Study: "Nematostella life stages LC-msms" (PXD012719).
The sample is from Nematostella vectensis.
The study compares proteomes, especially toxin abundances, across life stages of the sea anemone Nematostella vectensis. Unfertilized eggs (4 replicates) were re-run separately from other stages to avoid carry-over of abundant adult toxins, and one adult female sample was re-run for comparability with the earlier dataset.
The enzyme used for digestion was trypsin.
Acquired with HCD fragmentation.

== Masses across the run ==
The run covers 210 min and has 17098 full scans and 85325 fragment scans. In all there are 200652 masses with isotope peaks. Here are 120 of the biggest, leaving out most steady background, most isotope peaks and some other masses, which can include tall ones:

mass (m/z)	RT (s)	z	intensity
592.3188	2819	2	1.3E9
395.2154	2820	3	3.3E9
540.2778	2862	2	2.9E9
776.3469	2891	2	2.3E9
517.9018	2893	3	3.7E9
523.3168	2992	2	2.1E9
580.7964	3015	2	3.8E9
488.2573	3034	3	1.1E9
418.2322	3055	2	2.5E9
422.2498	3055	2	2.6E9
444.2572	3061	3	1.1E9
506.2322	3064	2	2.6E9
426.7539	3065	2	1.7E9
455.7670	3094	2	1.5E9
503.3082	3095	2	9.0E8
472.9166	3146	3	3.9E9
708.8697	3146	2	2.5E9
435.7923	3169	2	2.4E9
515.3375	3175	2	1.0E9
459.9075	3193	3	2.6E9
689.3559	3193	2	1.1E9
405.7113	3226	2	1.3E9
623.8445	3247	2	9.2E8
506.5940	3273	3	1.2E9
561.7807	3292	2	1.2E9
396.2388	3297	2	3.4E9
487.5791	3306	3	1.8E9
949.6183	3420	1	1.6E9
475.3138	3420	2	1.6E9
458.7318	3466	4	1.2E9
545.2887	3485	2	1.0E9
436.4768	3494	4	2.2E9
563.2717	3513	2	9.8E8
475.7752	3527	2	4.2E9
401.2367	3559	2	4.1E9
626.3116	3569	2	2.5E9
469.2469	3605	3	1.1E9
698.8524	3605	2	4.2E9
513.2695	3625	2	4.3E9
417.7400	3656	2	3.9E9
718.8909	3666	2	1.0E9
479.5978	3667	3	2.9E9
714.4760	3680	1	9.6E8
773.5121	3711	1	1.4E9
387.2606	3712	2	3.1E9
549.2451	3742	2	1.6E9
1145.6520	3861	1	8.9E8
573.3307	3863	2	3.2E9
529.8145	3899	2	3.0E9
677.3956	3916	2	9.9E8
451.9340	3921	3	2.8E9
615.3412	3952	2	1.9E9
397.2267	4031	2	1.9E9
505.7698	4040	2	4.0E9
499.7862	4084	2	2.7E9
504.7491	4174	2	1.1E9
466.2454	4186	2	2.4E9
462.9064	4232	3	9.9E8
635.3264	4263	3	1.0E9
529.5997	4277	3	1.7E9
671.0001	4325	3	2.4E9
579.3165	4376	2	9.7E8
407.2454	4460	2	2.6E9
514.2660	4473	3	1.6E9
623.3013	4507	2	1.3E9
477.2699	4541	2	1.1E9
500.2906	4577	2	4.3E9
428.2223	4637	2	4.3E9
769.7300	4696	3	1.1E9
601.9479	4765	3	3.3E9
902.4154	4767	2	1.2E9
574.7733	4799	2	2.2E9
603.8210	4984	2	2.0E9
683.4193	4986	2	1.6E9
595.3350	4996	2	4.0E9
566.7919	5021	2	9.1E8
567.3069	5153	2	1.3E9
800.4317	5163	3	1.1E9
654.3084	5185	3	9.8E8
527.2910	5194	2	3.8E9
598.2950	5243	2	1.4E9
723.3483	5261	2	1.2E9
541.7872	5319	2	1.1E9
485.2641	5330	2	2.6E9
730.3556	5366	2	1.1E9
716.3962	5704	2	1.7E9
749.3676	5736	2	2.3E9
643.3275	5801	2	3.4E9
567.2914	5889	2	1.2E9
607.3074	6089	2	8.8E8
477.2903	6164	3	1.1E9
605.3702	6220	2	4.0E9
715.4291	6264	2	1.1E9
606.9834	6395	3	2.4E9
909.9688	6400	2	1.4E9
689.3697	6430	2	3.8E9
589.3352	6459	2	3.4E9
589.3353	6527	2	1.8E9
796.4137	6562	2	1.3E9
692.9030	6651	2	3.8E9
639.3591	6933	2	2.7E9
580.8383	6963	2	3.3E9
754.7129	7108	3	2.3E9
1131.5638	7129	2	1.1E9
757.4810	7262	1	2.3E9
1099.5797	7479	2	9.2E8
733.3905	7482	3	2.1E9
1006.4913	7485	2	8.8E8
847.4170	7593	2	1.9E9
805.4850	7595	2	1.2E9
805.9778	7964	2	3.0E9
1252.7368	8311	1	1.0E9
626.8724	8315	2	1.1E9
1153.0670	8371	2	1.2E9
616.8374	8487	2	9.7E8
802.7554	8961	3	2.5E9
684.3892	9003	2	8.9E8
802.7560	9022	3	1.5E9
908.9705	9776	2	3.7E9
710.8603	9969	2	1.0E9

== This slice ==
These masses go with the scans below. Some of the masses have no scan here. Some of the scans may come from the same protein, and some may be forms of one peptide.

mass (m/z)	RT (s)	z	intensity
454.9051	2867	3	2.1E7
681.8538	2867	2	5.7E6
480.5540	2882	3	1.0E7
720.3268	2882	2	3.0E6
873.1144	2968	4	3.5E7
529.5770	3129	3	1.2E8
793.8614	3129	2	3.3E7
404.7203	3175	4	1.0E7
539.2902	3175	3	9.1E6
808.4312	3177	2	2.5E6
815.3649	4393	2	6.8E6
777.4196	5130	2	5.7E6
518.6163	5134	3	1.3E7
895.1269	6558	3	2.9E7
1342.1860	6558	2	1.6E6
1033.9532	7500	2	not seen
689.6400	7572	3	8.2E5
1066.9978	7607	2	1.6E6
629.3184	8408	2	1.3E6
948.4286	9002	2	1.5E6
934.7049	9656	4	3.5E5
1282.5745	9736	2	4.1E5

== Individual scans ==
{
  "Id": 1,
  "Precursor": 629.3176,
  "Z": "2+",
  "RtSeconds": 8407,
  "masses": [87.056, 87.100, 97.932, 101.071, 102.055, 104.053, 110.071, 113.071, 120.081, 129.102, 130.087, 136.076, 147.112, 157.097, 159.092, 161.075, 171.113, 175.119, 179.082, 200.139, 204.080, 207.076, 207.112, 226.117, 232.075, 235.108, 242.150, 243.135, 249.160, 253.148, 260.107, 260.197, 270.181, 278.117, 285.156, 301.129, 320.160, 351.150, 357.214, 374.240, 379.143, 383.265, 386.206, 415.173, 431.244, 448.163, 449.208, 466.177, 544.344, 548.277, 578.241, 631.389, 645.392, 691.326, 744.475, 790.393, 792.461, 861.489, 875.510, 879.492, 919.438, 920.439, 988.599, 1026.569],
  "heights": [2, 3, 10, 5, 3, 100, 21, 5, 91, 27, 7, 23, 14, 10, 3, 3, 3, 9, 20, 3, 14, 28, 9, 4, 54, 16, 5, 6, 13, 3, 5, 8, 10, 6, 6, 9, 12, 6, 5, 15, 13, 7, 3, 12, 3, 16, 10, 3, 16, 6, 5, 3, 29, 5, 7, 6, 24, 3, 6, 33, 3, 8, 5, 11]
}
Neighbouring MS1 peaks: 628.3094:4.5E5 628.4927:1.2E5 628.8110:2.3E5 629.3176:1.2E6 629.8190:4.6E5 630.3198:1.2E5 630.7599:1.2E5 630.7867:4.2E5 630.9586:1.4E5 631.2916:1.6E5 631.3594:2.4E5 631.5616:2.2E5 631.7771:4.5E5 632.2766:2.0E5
Potential peptides:
  (carb)-GMFSFTGLNLK (85%)
From: Aspartate aminotransferase (NEMVEDRAFT_v1g246662, A7SPW2)
Peak annotations: 147.11 -> y1 | 260.20 -> y2 | 374.24 -> y3 | 544.34 -> y5 | 645.39 -> y6 | 792.46 -> y7 | 879.49 -> y8 | 1026.57 -> y9 | 232.08 -> b2 | 379.14 -> b3 | 466.18 -> b4 | 129.10 -> y1-H2O | 130.09 -> y1-NH3 | 357.21 -> y3-NH3 | 861.49 -> y8-H2O | 431.24 -> y8-H2O 2+ | 448.16 -> b4-H2O | 204.08 -> a2 | 351.15 -> a3 | 171.11 -> int(GL) | 207.11 -> int(FS-CO) | 235.11 -> int(FS) | 285.16 -> int(GLN) | 386.21 -> int(TGLN) | 87.06 -> Imm-N | 104.05 -> Imm-M | 120.08 -> Imm-F

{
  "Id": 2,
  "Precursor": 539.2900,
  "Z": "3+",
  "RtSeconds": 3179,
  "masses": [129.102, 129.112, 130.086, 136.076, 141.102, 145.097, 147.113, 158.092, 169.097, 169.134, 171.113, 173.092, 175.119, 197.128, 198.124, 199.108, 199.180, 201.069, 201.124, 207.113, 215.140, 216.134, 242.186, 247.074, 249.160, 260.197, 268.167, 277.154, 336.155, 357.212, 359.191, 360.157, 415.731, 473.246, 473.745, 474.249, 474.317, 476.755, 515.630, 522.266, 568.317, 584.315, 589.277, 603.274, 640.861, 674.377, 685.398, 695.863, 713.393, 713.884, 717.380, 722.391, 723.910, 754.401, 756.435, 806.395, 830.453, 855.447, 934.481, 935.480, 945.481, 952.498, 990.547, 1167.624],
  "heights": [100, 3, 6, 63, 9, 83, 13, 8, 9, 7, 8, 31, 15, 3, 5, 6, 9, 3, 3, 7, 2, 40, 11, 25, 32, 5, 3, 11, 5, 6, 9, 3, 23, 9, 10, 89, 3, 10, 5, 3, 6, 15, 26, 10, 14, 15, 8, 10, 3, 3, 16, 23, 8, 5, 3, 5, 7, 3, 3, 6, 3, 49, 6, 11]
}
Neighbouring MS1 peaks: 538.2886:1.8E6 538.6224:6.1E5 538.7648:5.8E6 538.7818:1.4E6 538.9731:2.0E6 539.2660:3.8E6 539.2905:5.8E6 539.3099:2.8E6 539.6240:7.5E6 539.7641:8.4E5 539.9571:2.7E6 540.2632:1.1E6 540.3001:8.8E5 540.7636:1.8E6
Potential peptides:
  TAYISKPTWGNHLK (99%)
From: Aspartate aminotransferase (NEMVEDRAFT_v1g246662, A7SPW2)
Peak annotations: 147.11 -> y1 | 260.20 -> y2 | 568.32 -> y5 | 754.40 -> y6 | 855.45 -> y7 | 952.50 -> y8 | 476.76 -> y8 2+ | 1167.62 -> y10 | 584.32 -> y10 2+ | 640.86 -> y11 2+ | 722.39 -> y12 2+ | 173.09 -> b2 | 336.16 -> b3 | 129.10 -> y1-H2O | 130.09 -> y1-NH3 | 242.19 -> y2-H2O | 934.48 -> y8-H2O | 935.48 -> y8-NH3 | 713.39 -> y12-H2O 2+ | 713.88 -> y12-NH3 2+ | 145.10 -> a2 | 136.08 -> Imm-Y
Probably co-isolated: MDLKDPAMR [z=2] - 175.12 -> y1 | 247.07 -> b2 | 360.16 -> b3 | 474.25 -> y4 | 589.28 -> y5 | 830.45 -> y7 | 945.48 -> y8

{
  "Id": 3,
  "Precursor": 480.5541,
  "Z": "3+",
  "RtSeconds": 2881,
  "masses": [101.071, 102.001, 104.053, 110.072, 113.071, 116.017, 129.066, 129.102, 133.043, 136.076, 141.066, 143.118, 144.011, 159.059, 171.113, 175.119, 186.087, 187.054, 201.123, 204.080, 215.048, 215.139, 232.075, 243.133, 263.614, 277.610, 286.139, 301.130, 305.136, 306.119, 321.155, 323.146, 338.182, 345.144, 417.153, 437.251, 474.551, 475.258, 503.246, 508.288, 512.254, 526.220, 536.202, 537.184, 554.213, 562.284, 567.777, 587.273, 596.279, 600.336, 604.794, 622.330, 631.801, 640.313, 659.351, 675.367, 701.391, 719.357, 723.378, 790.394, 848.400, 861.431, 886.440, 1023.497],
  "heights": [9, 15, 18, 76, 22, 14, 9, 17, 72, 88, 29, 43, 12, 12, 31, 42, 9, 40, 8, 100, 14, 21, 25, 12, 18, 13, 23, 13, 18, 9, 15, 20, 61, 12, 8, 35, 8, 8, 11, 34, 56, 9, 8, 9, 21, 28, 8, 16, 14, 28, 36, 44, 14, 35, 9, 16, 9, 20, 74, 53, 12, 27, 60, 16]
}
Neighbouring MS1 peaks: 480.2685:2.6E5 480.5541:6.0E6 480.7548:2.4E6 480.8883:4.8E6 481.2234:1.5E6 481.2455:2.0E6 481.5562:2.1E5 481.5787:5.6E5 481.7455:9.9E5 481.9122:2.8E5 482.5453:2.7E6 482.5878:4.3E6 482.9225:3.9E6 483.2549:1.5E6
Potential peptides:
  C(cam)AGQHYTNAVYR (99%)
From: Uncharacterized protein (NEMVEDRAFT_v1g243529, A7S8B2)
Peak annotations: 175.12 -> y1 | 338.18 -> y2 | 437.25 -> y3 | 508.29 -> y4 | 622.33 -> y5 | 723.38 -> y6 | 886.44 -> y7 | 1023.50 -> y8 | 512.25 -> y8 2+ | 604.79 -> y10 2+ | 640.31 -> y11 2+ | 232.08 -> b2 | 417.15 -> b4 | 554.21 -> b5 | 277.61 -> b5 2+ | 321.16 -> y2-NH3 | 503.25 -> y8-H2O 2+ | 596.28 -> y10-NH3 2+ | 631.80 -> y11-NH3 2+ | 536.20 -> b5-H2O | 537.18 -> b5-NH3 | 133.04 -> a1 | 204.08 -> a2 | 526.22 -> a5 | 474.55 -> prec-H2O 3+ | 129.07 -> int(AG) | 143.12 -> int(AV-CO) | 171.11 -> int(AV) | 186.09 -> int(GQ) | 301.13 -> int(HY) | 323.15 -> int(GQH) | 101.07 -> Imm-Q | 110.07 -> Imm-H | 136.08 -> Imm-Y

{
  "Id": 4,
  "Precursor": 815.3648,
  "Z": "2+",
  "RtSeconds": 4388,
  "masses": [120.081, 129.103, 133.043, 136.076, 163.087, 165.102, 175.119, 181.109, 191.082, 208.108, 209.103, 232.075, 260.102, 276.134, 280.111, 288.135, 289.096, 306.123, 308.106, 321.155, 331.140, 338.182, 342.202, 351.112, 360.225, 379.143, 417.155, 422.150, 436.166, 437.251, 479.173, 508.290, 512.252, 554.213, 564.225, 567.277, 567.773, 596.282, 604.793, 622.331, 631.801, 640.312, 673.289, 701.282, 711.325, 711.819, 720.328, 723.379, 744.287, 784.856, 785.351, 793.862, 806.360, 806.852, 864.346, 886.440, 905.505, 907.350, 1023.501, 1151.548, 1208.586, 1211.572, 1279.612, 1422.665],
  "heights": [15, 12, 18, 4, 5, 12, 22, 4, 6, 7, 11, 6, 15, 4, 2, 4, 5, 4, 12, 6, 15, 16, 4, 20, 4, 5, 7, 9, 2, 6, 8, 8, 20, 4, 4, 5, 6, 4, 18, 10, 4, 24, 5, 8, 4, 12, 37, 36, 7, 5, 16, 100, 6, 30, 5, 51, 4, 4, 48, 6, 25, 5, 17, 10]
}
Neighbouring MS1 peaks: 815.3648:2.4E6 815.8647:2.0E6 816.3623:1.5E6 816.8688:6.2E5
Compared with scan 3, the neutral mass is about 190.07 Da heavier. The peaks in common include that scan's y4, y5, y6, y7, y8, y8 2+, y10 2+ and y11 2+. Moved by the same mass: scan 3's b2 to 422.15 (b3 here), b5 to 744.29 (b6 here).
Potential peptides:
  (carb)-FC(cam)AGQHYTNAVYR (85%)
From: Uncharacterized protein (NEMVEDRAFT_v1g243529, A7S8B2)
Peak annotations: 175.12 -> y1 | 338.18 -> y2 | 437.25 -> y3 | 508.29 -> y4 | 622.33 -> y5 | 723.38 -> y6 | 886.44 -> y7 | 1023.50 -> y8 | 512.25 -> y8 2+ | 1208.59 -> y10 | 604.79 -> y10 2+ | 1279.61 -> y11 | 640.31 -> y11 2+ | 720.33 -> y12 2+ | 191.08 -> b1 | 351.11 -> b2 | 422.15 -> b3 | 479.17 -> b4 | 744.29 -> b6 | 907.35 -> b7 | 321.16 -> y2-NH3 | 567.28 -> y9-H2O 2+ | 567.77 -> y9-NH3 2+ | 596.28 -> y10-NH3 2+ | 631.80 -> y11-NH3 2+ | 711.33 -> y12-H2O 2+ | 711.82 -> y12-NH3 2+ | 163.09 -> a1 | 806.36 -> prec-H2O 2+ | 806.85 -> prec-NH3 2+ | 232.08 -> int(C(cam)A) | 289.10 -> int(C(cam)AG) | 417.16 -> int(C(cam)AGQ) | 120.08 -> Imm-F | 133.04 -> Imm-C(cam) | 136.08 -> Imm-Y

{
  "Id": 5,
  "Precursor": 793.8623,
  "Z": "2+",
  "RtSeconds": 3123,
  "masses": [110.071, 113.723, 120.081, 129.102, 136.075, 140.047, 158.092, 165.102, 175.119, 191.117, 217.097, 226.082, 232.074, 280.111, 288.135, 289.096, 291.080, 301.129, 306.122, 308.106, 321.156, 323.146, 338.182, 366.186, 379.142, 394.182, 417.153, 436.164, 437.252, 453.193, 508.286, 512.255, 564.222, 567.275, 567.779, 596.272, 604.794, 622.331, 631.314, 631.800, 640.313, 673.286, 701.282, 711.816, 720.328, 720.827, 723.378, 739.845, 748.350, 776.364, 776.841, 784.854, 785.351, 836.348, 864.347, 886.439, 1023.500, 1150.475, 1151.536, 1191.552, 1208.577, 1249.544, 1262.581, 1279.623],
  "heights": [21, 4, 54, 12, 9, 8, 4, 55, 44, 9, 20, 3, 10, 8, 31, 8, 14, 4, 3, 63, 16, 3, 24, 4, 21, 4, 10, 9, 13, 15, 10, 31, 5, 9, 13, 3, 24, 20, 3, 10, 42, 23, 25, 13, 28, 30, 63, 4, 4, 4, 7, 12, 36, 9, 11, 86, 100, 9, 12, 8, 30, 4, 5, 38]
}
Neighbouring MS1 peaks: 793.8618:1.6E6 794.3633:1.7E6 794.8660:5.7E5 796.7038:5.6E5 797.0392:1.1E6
Relative to scan 4, the neutral mass is about 43.00 Da lighter. The peaks in common include that scan's y7, y8, y8 2+, y10, y10 2+, y11, y11 2+ and y12 2+. Shifted by that mass: scan 4's b2 to 308.11, b3 to 379.14, b4 to 436.16, b6 to 701.28, b7 to 864.35.
Potential peptides:
  FC(cam)AGQHYTNAVYR (99%)
From: Uncharacterized protein (NEMVEDRAFT_v1g243529, A7S8B2)
Peak annotations: 175.12 -> y1 | 338.18 -> y2 | 437.25 -> y3 | 508.29 -> y4 | 622.33 -> y5 | 723.38 -> y6 | 886.44 -> y7 | 1023.50 -> y8 | 512.26 -> y8 2+ | 1208.58 -> y10 | 604.79 -> y10 2+ | 1279.62 -> y11 | 640.31 -> y11 2+ | 720.33 -> y12 2+ | 308.11 -> b2 | 379.14 -> b3 | 436.16 -> b4 | 564.22 -> b5 | 701.28 -> b6 | 864.35 -> b7 | 1150.48 -> b10 | 1249.54 -> b11 | 158.09 -> y1-NH3 | 321.16 -> y2-NH3 | 567.28 -> y9-H2O 2+ | 1191.55 -> y10-NH3 | 1262.58 -> y11-NH3 | 631.31 -> y11-H2O 2+ | 631.80 -> y11-NH3 2+ | 711.82 -> y12-NH3 2+ | 280.11 -> a2 | 673.29 -> a6 | 836.35 -> a7 | 784.85 -> prec-H2O 2+ | 785.35 -> prec-NH3 2+ | 232.07 -> int(C(cam)A) | 289.10 -> int(C(cam)AG) | 301.13 -> int(HY) | 323.15 -> int(GQH) | 394.18 -> int(AGQH) | 417.15 -> int(C(cam)AGQ) | 110.07 -> Imm-H | 120.08 -> Imm-F | 136.08 -> Imm-Y | 720.83 -> y12 2+ M+1

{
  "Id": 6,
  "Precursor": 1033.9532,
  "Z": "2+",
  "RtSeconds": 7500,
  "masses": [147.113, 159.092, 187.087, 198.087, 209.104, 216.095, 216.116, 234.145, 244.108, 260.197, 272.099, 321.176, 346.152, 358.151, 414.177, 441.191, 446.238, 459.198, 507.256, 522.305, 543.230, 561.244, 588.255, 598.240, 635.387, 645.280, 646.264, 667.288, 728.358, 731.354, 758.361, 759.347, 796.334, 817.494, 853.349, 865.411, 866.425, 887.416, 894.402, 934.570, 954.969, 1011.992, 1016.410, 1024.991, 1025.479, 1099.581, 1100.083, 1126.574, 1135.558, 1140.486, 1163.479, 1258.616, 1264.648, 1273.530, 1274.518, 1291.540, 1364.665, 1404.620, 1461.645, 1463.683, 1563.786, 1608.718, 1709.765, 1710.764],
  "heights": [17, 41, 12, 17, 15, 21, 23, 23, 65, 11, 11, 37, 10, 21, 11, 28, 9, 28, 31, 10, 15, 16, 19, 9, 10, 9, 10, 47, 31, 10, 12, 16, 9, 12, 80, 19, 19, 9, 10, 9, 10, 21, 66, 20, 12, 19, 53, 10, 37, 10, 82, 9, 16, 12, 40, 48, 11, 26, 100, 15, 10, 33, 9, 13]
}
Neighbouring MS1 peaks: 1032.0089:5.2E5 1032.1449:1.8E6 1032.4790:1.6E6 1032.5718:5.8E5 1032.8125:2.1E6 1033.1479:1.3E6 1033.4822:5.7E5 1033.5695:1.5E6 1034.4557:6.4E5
Potential peptides:
  GWNTFGLQFYGEC(cam)WSSK (99%)
From: Uncharacterized protein (NEMVEDRAFT_v1g243529, A7S8B2)
Peak annotations: 147.11 -> y1 | 234.15 -> y2 | 321.18 -> y3 | 507.26 -> y4 | 667.29 -> y5 | 796.33 -> y6 | 853.35 -> y7 | 1016.41 -> y8 | 1163.48 -> y9 | 1291.54 -> y10 | 1404.62 -> y11 | 1461.65 -> y12 | 1608.72 -> y13 | 1709.77 -> y14 | 244.11 -> b2 | 358.15 -> b3 | 459.20 -> b4 | 1273.53 -> y10-H2O | 1274.52 -> y10-NH3 | 441.19 -> b4-H2O | 588.26 -> b5-H2O | 645.28 -> b6-H2O | 758.36 -> b7-H2O | 759.35 -> b7-NH3 | 216.12 -> a2 | 446.24 -> int(FGLQ) | 159.09 -> Imm-W | 1710.76 -> y14 M+1

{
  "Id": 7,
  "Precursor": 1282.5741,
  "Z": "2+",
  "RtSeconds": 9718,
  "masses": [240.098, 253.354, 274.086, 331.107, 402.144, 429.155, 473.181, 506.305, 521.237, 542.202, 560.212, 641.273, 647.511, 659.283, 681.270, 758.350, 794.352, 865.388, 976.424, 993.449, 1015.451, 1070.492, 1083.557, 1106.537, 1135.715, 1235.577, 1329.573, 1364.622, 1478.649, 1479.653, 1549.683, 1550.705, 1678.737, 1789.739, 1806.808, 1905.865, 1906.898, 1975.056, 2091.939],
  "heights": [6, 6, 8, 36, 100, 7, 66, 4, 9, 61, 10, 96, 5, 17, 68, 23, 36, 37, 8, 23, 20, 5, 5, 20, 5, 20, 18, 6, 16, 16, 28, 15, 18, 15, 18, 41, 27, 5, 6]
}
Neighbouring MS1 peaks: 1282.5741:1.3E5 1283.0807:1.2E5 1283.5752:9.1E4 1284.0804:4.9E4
Potential peptides:
  (ac)-AC(cam)GAASVVQEANEEIQAIC(cam)DQMK (99%)
From: Cystatin domain-containing protein (NEMVEDRAFT_v1g188037, A7SC06)
Peak annotations: 521.24 -> y4 | 681.27 -> y5 | 794.35 -> y6 | 865.39 -> y7 | 993.45 -> y8 | 1106.54 -> y9 | 1235.58 -> y10 | 1364.62 -> y11 | 1478.65 -> y12 | 1549.68 -> y13 | 1678.74 -> y14 | 1806.81 -> y15 | 1905.87 -> y16 | 274.09 -> b2 | 331.11 -> b3 | 402.14 -> b4 | 473.18 -> b5 | 560.21 -> b6 | 659.28 -> b7 | 758.35 -> b8 | 1015.45 -> b10 | 1329.57 -> b13 | 976.42 -> y8-NH3 | 542.20 -> b6-H2O | 641.27 -> b7-H2O | 1479.65 -> y12 M+1

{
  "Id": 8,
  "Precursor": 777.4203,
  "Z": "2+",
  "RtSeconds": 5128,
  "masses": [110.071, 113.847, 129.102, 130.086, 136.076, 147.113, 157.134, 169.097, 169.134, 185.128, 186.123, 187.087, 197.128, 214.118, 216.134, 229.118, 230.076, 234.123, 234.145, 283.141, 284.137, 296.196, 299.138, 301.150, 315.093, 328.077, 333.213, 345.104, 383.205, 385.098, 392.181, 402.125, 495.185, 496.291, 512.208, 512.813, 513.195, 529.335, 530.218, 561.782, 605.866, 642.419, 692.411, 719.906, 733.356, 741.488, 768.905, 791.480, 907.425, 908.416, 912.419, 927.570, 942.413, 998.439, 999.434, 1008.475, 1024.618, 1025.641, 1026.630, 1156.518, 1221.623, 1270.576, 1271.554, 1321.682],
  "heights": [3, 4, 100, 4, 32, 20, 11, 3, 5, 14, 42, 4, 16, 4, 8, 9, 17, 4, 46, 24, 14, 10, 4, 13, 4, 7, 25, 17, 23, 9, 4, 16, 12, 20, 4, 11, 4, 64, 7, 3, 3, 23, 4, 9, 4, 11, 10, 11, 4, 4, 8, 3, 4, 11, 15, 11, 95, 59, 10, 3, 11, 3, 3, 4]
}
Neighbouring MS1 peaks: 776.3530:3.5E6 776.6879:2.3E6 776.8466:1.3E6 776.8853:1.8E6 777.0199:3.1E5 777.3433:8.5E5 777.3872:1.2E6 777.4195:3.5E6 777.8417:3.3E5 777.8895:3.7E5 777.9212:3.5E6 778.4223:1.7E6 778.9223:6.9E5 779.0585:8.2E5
Potential peptides:
  DNDGKPWVLPVVSK (99%)
From: Aspartate aminotransferase (NEMVEDRAFT_v1g246662, A7SPW2)
Peak annotations: 147.11 -> y1 | 234.15 -> y2 | 333.21 -> y3 | 529.34 -> y5 | 642.42 -> y6 | 741.49 -> y7 | 927.57 -> y8 | 1024.62 -> y9 | 512.81 -> y9 2+ | 719.91 -> y13 2+ | 230.08 -> b2 | 345.10 -> b3 | 402.13 -> b4 | 530.22 -> b5 | 912.42 -> b8 | 561.78 -> b10 2+ | 1221.62 -> b11 | 129.10 -> y1-H2O | 130.09 -> y1-NH3 | 216.13 -> y2-H2O | 328.08 -> b3-NH3 | 385.10 -> b4-NH3 | 512.21 -> b5-H2O | 513.20 -> b5-NH3 | 1008.48 -> b9-NH3 | 768.91 -> prec-NH3 2+ | 169.13 -> int(PV-CO) | 186.12 -> int(GK) | 197.13 -> int(PV) | 284.14 -> int(PW) | 296.20 -> int(PVV) | 301.15 -> int(DGK) | 383.21 -> int(PWV) | 496.29 -> int(PWVL) | 692.41 -> int(PWVLPV)

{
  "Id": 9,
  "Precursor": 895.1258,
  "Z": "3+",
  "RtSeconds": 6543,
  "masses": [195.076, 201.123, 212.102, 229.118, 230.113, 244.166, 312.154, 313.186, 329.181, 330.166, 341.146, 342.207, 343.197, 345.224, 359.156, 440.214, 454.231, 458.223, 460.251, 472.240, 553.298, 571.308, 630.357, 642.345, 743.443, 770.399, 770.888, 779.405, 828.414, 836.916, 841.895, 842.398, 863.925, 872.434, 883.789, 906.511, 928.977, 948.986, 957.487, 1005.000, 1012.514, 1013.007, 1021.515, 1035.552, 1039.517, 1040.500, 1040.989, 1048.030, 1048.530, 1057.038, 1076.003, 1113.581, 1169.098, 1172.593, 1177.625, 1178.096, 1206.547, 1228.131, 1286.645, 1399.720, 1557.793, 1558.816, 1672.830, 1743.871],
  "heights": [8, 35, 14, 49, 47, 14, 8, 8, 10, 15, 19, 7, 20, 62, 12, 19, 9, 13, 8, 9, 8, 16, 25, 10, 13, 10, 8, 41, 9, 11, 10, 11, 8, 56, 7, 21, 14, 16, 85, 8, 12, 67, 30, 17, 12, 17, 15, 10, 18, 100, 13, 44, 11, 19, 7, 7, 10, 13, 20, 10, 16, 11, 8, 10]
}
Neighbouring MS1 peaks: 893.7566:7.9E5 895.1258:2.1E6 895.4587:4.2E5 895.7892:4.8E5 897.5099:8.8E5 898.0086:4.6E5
Potential peptides:
  VETQLAQGIADGTLNHEYLGIDGLR (99%)
From: Aspartate aminotransferase (NEMVEDRAFT_v1g246662, A7SPW2)
Peak annotations: 345.22 -> y3 | 460.25 -> y4 | 630.36 -> y6 | 743.44 -> y7 | 906.51 -> y8 | 1035.55 -> y9 | 1172.59 -> y10 | 1286.65 -> y11 | 1399.72 -> y12 | 1557.79 -> y14 | 779.41 -> y14 2+ | 1672.83 -> y15 | 836.92 -> y15 2+ | 1743.87 -> y16 | 872.43 -> y16 2+ | 928.98 -> y17 2+ | 957.49 -> y18 2+ | 1021.52 -> y19 2+ | 1057.04 -> y20 2+ | 1113.58 -> y21 2+ | 1228.13 -> y23 2+ | 229.12 -> b2 | 330.17 -> b3 | 458.22 -> b4 | 571.31 -> b5 | 642.35 -> b6 | 770.40 -> b7 | 770.89 -> y14-NH3 2+ | 828.41 -> y15-NH3 2+ | 863.93 -> y16-NH3 2+ | 948.99 -> y18-NH3 2+ | 1012.51 -> y19-H2O 2+ | 1013.01 -> y19-NH3 2+ | 1048.03 -> y20-H2O 2+ | 1048.53 -> y20-NH3 2+ | 1169.10 -> y22-NH3 2+ | 312.15 -> b3-H2O | 440.21 -> b4-H2O | 553.30 -> b5-H2O | 201.12 -> a2 | 212.10 -> int(TQ-H2O) | 230.11 -> int(TQ) | 313.19 -> int(QLA) | 329.18 -> int(TLN) | 341.15 -> int(ETQ-H2O) | 343.20 -> int(TQL) | 359.16 -> int(ETQ) | 472.24 -> int(ETQL)

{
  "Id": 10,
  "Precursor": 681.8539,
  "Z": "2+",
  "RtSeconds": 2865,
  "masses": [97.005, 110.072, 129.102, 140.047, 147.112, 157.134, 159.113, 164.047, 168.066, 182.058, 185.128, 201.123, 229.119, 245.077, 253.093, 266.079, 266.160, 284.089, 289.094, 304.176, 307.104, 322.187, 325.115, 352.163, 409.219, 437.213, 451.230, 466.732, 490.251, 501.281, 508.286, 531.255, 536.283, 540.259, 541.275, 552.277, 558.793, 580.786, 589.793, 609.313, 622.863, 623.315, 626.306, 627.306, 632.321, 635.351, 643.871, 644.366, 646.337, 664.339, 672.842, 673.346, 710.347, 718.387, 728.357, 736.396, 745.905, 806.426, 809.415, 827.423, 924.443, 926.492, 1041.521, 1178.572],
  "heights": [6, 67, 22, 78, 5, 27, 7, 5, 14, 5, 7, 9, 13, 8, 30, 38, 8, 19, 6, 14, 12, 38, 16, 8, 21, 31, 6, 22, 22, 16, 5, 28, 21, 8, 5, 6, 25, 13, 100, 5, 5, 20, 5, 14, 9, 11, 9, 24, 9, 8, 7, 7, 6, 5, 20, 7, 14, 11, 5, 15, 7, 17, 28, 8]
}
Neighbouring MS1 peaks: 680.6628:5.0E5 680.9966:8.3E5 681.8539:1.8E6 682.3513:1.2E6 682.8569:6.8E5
Potential peptides:
  AIHDVVTHKDEV (99%)
From: Aspartate aminotransferase (NEMVEDRAFT_v1g246662, A7SPW2)
Peak annotations: 490.25 -> y4 | 627.31 -> y5 | 728.36 -> y6 | 827.42 -> y7 | 926.49 -> y8 | 1041.52 -> y9 | 1178.57 -> y10 | 589.79 -> y10 2+ | 646.34 -> y11 2+ | 185.13 -> b2 | 322.19 -> b3 | 437.21 -> b4 | 536.28 -> b5 | 635.35 -> b6 | 736.40 -> b7 | 501.28 -> b9 2+ | 558.79 -> b10 2+ | 623.32 -> b11 2+ | 229.12 -> y2-H2O | 710.35 -> y6-H2O | 809.42 -> y7-H2O | 580.79 -> y10-H2O 2+ | 304.18 -> b3-H2O | 718.39 -> b7-H2O | 157.13 -> a2 | 409.22 -> a4 | 508.29 -> a5 | 672.84 -> prec-H2O 2+ | 673.35 -> prec-NH3 2+ | 201.12 -> int(VT) | 245.08 -> int(DE) | 253.09 -> int(HD) | 266.16 -> int(HK) | 352.16 -> int(HDV) | 451.23 -> int(HDVV) | 110.07 -> Imm-H

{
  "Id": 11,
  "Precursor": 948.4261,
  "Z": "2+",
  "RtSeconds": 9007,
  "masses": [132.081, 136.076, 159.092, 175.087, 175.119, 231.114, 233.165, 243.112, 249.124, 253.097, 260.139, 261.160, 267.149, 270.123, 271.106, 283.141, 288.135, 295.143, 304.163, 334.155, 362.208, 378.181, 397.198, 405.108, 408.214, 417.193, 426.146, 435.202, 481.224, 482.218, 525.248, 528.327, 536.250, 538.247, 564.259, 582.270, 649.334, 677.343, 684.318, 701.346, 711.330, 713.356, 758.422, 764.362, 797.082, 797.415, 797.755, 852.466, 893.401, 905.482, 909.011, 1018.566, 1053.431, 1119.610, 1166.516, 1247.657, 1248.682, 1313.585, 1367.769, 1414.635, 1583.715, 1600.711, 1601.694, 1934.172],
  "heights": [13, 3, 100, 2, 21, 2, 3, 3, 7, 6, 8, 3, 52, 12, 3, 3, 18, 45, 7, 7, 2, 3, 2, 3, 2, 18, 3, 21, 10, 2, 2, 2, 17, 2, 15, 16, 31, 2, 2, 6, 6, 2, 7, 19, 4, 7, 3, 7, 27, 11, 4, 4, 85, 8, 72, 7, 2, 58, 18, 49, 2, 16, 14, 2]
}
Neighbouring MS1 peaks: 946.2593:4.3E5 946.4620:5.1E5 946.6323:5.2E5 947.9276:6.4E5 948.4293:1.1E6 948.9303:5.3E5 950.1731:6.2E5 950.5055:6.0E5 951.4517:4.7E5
Potential peptides: not identified

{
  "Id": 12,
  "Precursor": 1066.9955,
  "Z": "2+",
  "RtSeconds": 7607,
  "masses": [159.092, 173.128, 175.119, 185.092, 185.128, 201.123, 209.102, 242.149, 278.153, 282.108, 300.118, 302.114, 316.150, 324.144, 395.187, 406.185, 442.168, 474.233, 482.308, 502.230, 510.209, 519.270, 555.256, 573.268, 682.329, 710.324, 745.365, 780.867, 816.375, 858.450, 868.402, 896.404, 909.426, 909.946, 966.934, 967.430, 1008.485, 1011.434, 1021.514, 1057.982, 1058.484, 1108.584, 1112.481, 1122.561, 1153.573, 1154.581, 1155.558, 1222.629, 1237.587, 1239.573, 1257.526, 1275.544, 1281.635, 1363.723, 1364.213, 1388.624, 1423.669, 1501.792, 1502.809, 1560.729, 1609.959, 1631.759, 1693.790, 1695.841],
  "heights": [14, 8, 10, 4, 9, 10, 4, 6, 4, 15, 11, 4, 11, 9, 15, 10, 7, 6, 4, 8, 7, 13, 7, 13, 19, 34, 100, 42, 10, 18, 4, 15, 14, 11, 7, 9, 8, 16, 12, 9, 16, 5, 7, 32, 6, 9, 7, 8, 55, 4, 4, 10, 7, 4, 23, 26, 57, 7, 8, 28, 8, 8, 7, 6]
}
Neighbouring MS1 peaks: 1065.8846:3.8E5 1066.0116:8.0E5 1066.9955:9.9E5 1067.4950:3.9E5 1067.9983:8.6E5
Potential peptides:
  SIDWAHWDTYIPELAC(cam)R (99%)
From: Uncharacterized protein (NEMVEDRAFT_v1g243529, A7S8B2)
Peak annotations: 175.12 -> y1 | 406.19 -> y3 | 519.27 -> y4 | 745.37 -> y6 | 858.45 -> y7 | 1021.51 -> y8 | 1122.56 -> y9 | 1237.59 -> y10 | 1423.67 -> y11 | 1560.73 -> y12 | 780.87 -> y12 2+ | 1631.76 -> y13 | 909.43 -> y14 2+ | 966.93 -> y15 2+ | 201.12 -> b2 | 316.15 -> b3 | 502.23 -> b4 | 573.27 -> b5 | 710.32 -> b6 | 896.40 -> b7 | 1011.43 -> b8 | 1112.48 -> b9 | 1275.54 -> b10 | 1388.62 -> b11 | 555.26 -> b5-H2O | 1257.53 -> b10-H2O | 173.13 -> a2 | 474.23 -> a4 | 682.33 -> a6 | 1057.98 -> prec-H2O 2+ | 1058.48 -> prec-NH3 2+ | 185.13 -> int(LA) | 209.10 -> int(AH) | 302.11 -> int(DW) | 324.14 -> int(HW) | 510.21 -> int(DWAH) | 159.09 -> Imm-W | 967.43 -> y15 2+ M+1

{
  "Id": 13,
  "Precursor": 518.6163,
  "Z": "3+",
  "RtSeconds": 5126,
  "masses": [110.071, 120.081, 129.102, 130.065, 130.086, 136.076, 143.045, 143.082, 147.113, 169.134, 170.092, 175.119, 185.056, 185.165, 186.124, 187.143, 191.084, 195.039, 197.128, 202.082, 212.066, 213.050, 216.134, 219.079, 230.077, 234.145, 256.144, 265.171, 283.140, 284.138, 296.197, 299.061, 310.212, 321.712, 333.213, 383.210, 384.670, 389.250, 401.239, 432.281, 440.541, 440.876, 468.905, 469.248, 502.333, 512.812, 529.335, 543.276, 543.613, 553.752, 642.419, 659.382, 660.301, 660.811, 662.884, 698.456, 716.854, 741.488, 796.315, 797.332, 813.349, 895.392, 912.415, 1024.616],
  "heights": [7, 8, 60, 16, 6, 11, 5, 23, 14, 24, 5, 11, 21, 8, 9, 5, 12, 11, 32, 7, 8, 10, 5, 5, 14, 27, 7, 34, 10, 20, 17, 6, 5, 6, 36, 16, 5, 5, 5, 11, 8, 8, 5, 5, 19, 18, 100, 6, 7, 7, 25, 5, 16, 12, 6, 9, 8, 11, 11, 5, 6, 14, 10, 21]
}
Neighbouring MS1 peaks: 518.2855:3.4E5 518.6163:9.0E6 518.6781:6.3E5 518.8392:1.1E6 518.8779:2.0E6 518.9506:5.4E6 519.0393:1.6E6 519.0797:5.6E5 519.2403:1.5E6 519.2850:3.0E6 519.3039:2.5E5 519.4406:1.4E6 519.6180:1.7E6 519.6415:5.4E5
The same neutral mass as scan 8, in a different charge state and at about the same time. The peaks in common include that scan's y1, y2, y3, y5, y6, y7, y9 and y9 2+.
Potential peptides:
  DNDGKPWVLPVVSK (99%)
From: Aspartate aminotransferase (NEMVEDRAFT_v1g246662, A7SPW2)
Peak annotations: 147.11 -> y1 | 234.15 -> y2 | 333.21 -> y3 | 432.28 -> y4 | 529.34 -> y5 | 265.17 -> y5 2+ | 642.42 -> y6 | 321.71 -> y6 2+ | 741.49 -> y7 | 1024.62 -> y9 | 512.81 -> y9 2+ | 662.88 -> y12 2+ | 230.08 -> b2 | 813.35 -> b7 | 912.42 -> b8 | 129.10 -> y1-H2O | 130.09 -> y1-NH3 | 216.13 -> y2-H2O | 212.07 -> b2-H2O | 213.05 -> b2-NH3 | 895.39 -> b8-NH3 | 202.08 -> a2 | 169.13 -> int(PV-CO) | 186.12 -> int(GK) | 197.13 -> int(PV) | 256.14 -> int(PW-CO) | 284.14 -> int(PW) | 296.20 -> int(PVV) | 310.21 -> int(VLP) | 383.21 -> int(PWV)

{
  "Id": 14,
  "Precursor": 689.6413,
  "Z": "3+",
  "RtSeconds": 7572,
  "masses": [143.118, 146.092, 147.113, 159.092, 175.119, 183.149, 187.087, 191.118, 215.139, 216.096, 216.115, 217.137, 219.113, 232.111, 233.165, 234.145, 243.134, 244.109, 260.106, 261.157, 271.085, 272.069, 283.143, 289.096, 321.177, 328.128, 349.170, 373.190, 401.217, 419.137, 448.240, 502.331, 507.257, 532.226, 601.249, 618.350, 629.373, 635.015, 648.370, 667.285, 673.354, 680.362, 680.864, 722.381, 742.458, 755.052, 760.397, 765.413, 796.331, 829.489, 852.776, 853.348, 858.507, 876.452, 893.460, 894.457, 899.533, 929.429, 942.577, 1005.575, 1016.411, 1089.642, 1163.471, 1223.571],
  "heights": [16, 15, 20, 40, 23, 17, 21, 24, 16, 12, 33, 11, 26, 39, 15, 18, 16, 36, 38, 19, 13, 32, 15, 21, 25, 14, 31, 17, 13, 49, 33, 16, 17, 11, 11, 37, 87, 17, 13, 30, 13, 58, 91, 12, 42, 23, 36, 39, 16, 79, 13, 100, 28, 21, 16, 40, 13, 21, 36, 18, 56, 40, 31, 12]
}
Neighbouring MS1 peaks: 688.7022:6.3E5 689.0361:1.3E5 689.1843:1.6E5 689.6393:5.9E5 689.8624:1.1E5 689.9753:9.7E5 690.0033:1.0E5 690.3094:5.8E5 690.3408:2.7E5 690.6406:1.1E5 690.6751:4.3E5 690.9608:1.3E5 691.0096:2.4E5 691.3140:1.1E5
Same neutral mass as scan 6, at another charge. The peaks in common include that scan's y2, y3, y4, y5, y6, y7, y8 and y9.
Potential peptides:
  GWNTFGLQFYGEC(cam)WSSK (99%)
From: Uncharacterized protein (NEMVEDRAFT_v1g243529, A7S8B2)
Peak annotations: 147.11 -> y1 | 234.15 -> y2 | 321.18 -> y3 | 507.26 -> y4 | 667.29 -> y5 | 796.33 -> y6 | 853.35 -> y7 | 1016.41 -> y8 | 1163.47 -> y9 | 244.11 -> b2 | 216.12 -> a2 | 159.09 -> Imm-W

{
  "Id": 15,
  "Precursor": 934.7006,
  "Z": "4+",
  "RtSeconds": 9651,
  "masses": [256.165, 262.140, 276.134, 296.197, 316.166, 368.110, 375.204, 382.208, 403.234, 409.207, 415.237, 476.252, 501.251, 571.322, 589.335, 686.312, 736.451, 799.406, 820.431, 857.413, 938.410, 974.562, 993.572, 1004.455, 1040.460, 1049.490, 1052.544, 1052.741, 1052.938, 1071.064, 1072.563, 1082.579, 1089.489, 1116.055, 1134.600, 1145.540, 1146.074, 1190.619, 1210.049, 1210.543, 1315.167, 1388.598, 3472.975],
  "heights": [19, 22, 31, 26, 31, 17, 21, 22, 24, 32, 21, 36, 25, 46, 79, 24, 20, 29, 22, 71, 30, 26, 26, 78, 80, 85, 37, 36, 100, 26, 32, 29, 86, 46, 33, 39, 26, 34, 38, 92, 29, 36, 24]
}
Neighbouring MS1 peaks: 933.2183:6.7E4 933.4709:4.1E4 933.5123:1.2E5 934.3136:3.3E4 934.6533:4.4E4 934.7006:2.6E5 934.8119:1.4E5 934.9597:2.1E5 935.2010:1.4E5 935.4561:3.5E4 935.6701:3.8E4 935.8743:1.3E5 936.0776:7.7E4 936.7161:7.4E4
Potential peptides:
  VFQTLPFAGQN(deam)LELVAMLMDKTEDDELNYFDK (50%)
  VFQTLPFAGQNLELVAMLMDKTEDDELNYFDK as its M+1 isotope (20%)
  VFQTLPFAGQ(deam)NLELVAMLMDKTEDDELNYFDK (15%)
A deamidated peptide is hard to tell from a heavier isotope of the unmodified one.
From: Cystatin domain-containing protein (NEMVEDRAFT_v1g188037, A7SC06)
Peak annotations, assuming the first: 262.14 -> y2 | 409.21 -> y3 | 686.31 -> y5 | 799.41 -> y6 | 1388.60 -> y11 | 938.41 -> y15 2+ | 1145.54 -> y19 2+ | 1210.05 -> y20 2+ | 375.20 -> b3 | 476.25 -> b4 | 589.34 -> b5 | 571.32 -> b5-H2O | 1072.56 -> b10-NH3 | 276.13 -> int(FAG) | 316.17 -> int(PFA) | 415.24 -> int(LVAM) | 1210.54 -> y20 2+ M+1

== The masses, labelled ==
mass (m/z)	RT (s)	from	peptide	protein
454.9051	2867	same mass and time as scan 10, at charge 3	AIHDVVTHKDEV	Aspartate aminotransferase (A7SPW2)
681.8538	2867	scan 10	AIHDVVTHKDEV	Aspartate aminotransferase (A7SPW2)
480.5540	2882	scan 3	C(cam)AGQHYTNAVYR	Uncharacterized protein (A7S8B2)
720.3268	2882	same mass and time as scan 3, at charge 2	C(cam)AGQHYTNAVYR	Uncharacterized protein (A7S8B2)
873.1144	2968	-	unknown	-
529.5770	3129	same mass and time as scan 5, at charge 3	FC(cam)AGQHYTNAVYR	Uncharacterized protein (A7S8B2)
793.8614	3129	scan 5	FC(cam)AGQHYTNAVYR	Uncharacterized protein (A7S8B2)
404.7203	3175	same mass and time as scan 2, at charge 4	TAYISKPTWGNHLK	Aspartate aminotransferase (A7SPW2)
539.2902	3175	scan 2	TAYISKPTWGNHLK	Aspartate aminotransferase (A7SPW2)
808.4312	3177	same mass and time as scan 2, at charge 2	TAYISKPTWGNHLK	Aspartate aminotransferase (A7SPW2)
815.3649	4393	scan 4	(carb)-FC(cam)AGQHYTNAVYR	Uncharacterized protein (A7S8B2)
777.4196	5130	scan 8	DNDGKPWVLPVVSK	Aspartate aminotransferase (A7SPW2)
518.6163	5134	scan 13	DNDGKPWVLPVVSK	Aspartate aminotransferase (A7SPW2)
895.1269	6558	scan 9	VETQLAQGIADGTLNHEYLGIDGLR	Aspartate aminotransferase (A7SPW2)
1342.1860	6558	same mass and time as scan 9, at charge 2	VETQLAQGIADGTLNHEYLGIDGLR	Aspartate aminotransferase (A7SPW2)
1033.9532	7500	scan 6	GWNTFGLQFYGEC(cam)WSSK	Uncharacterized protein (A7S8B2)
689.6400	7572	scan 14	GWNTFGLQFYGEC(cam)WSSK	Uncharacterized protein (A7S8B2)
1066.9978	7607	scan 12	SIDWAHWDTYIPELAC(cam)R	Uncharacterized protein (A7S8B2)
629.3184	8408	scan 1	(carb)-GMFSFTGLNLK	Aspartate aminotransferase (A7SPW2)
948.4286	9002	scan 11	unknown	-
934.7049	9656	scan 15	VFQTLPFAGQN(deam)LELVAMLMDKTEDDELNYFDK (uncertain)	Cystatin domain-containing protein (A7SC06)
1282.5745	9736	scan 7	(ac)-AC(cam)GAASVVQEANEEIQAIC(cam)DQMK	Cystatin domain-containing protein (A7SC06)

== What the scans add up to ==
- Scans 1, 2, 8, 9, 10 and 13: 5 peptides of Aspartate aminotransferase (NEMVEDRAFT_v1g246662, A7SPW2). These scans cover residues 43-81, 131-144, 357-367 and 402-413 of its 413 residues.
- Scans 3, 4, 5, 6, 12 and 14: 4 peptides of Uncharacterized protein (NEMVEDRAFT_v1g243529, A7S8B2). These scans cover residues 240-256, 265-281 and 310-322 of its 361 residues.
- Scans 7 and 15: 2 peptides of Cystatin domain-containing protein (NEMVEDRAFT_v1g188037, A7SC06). These scans cover residues 2-24 and 69-100 of its 103 residues.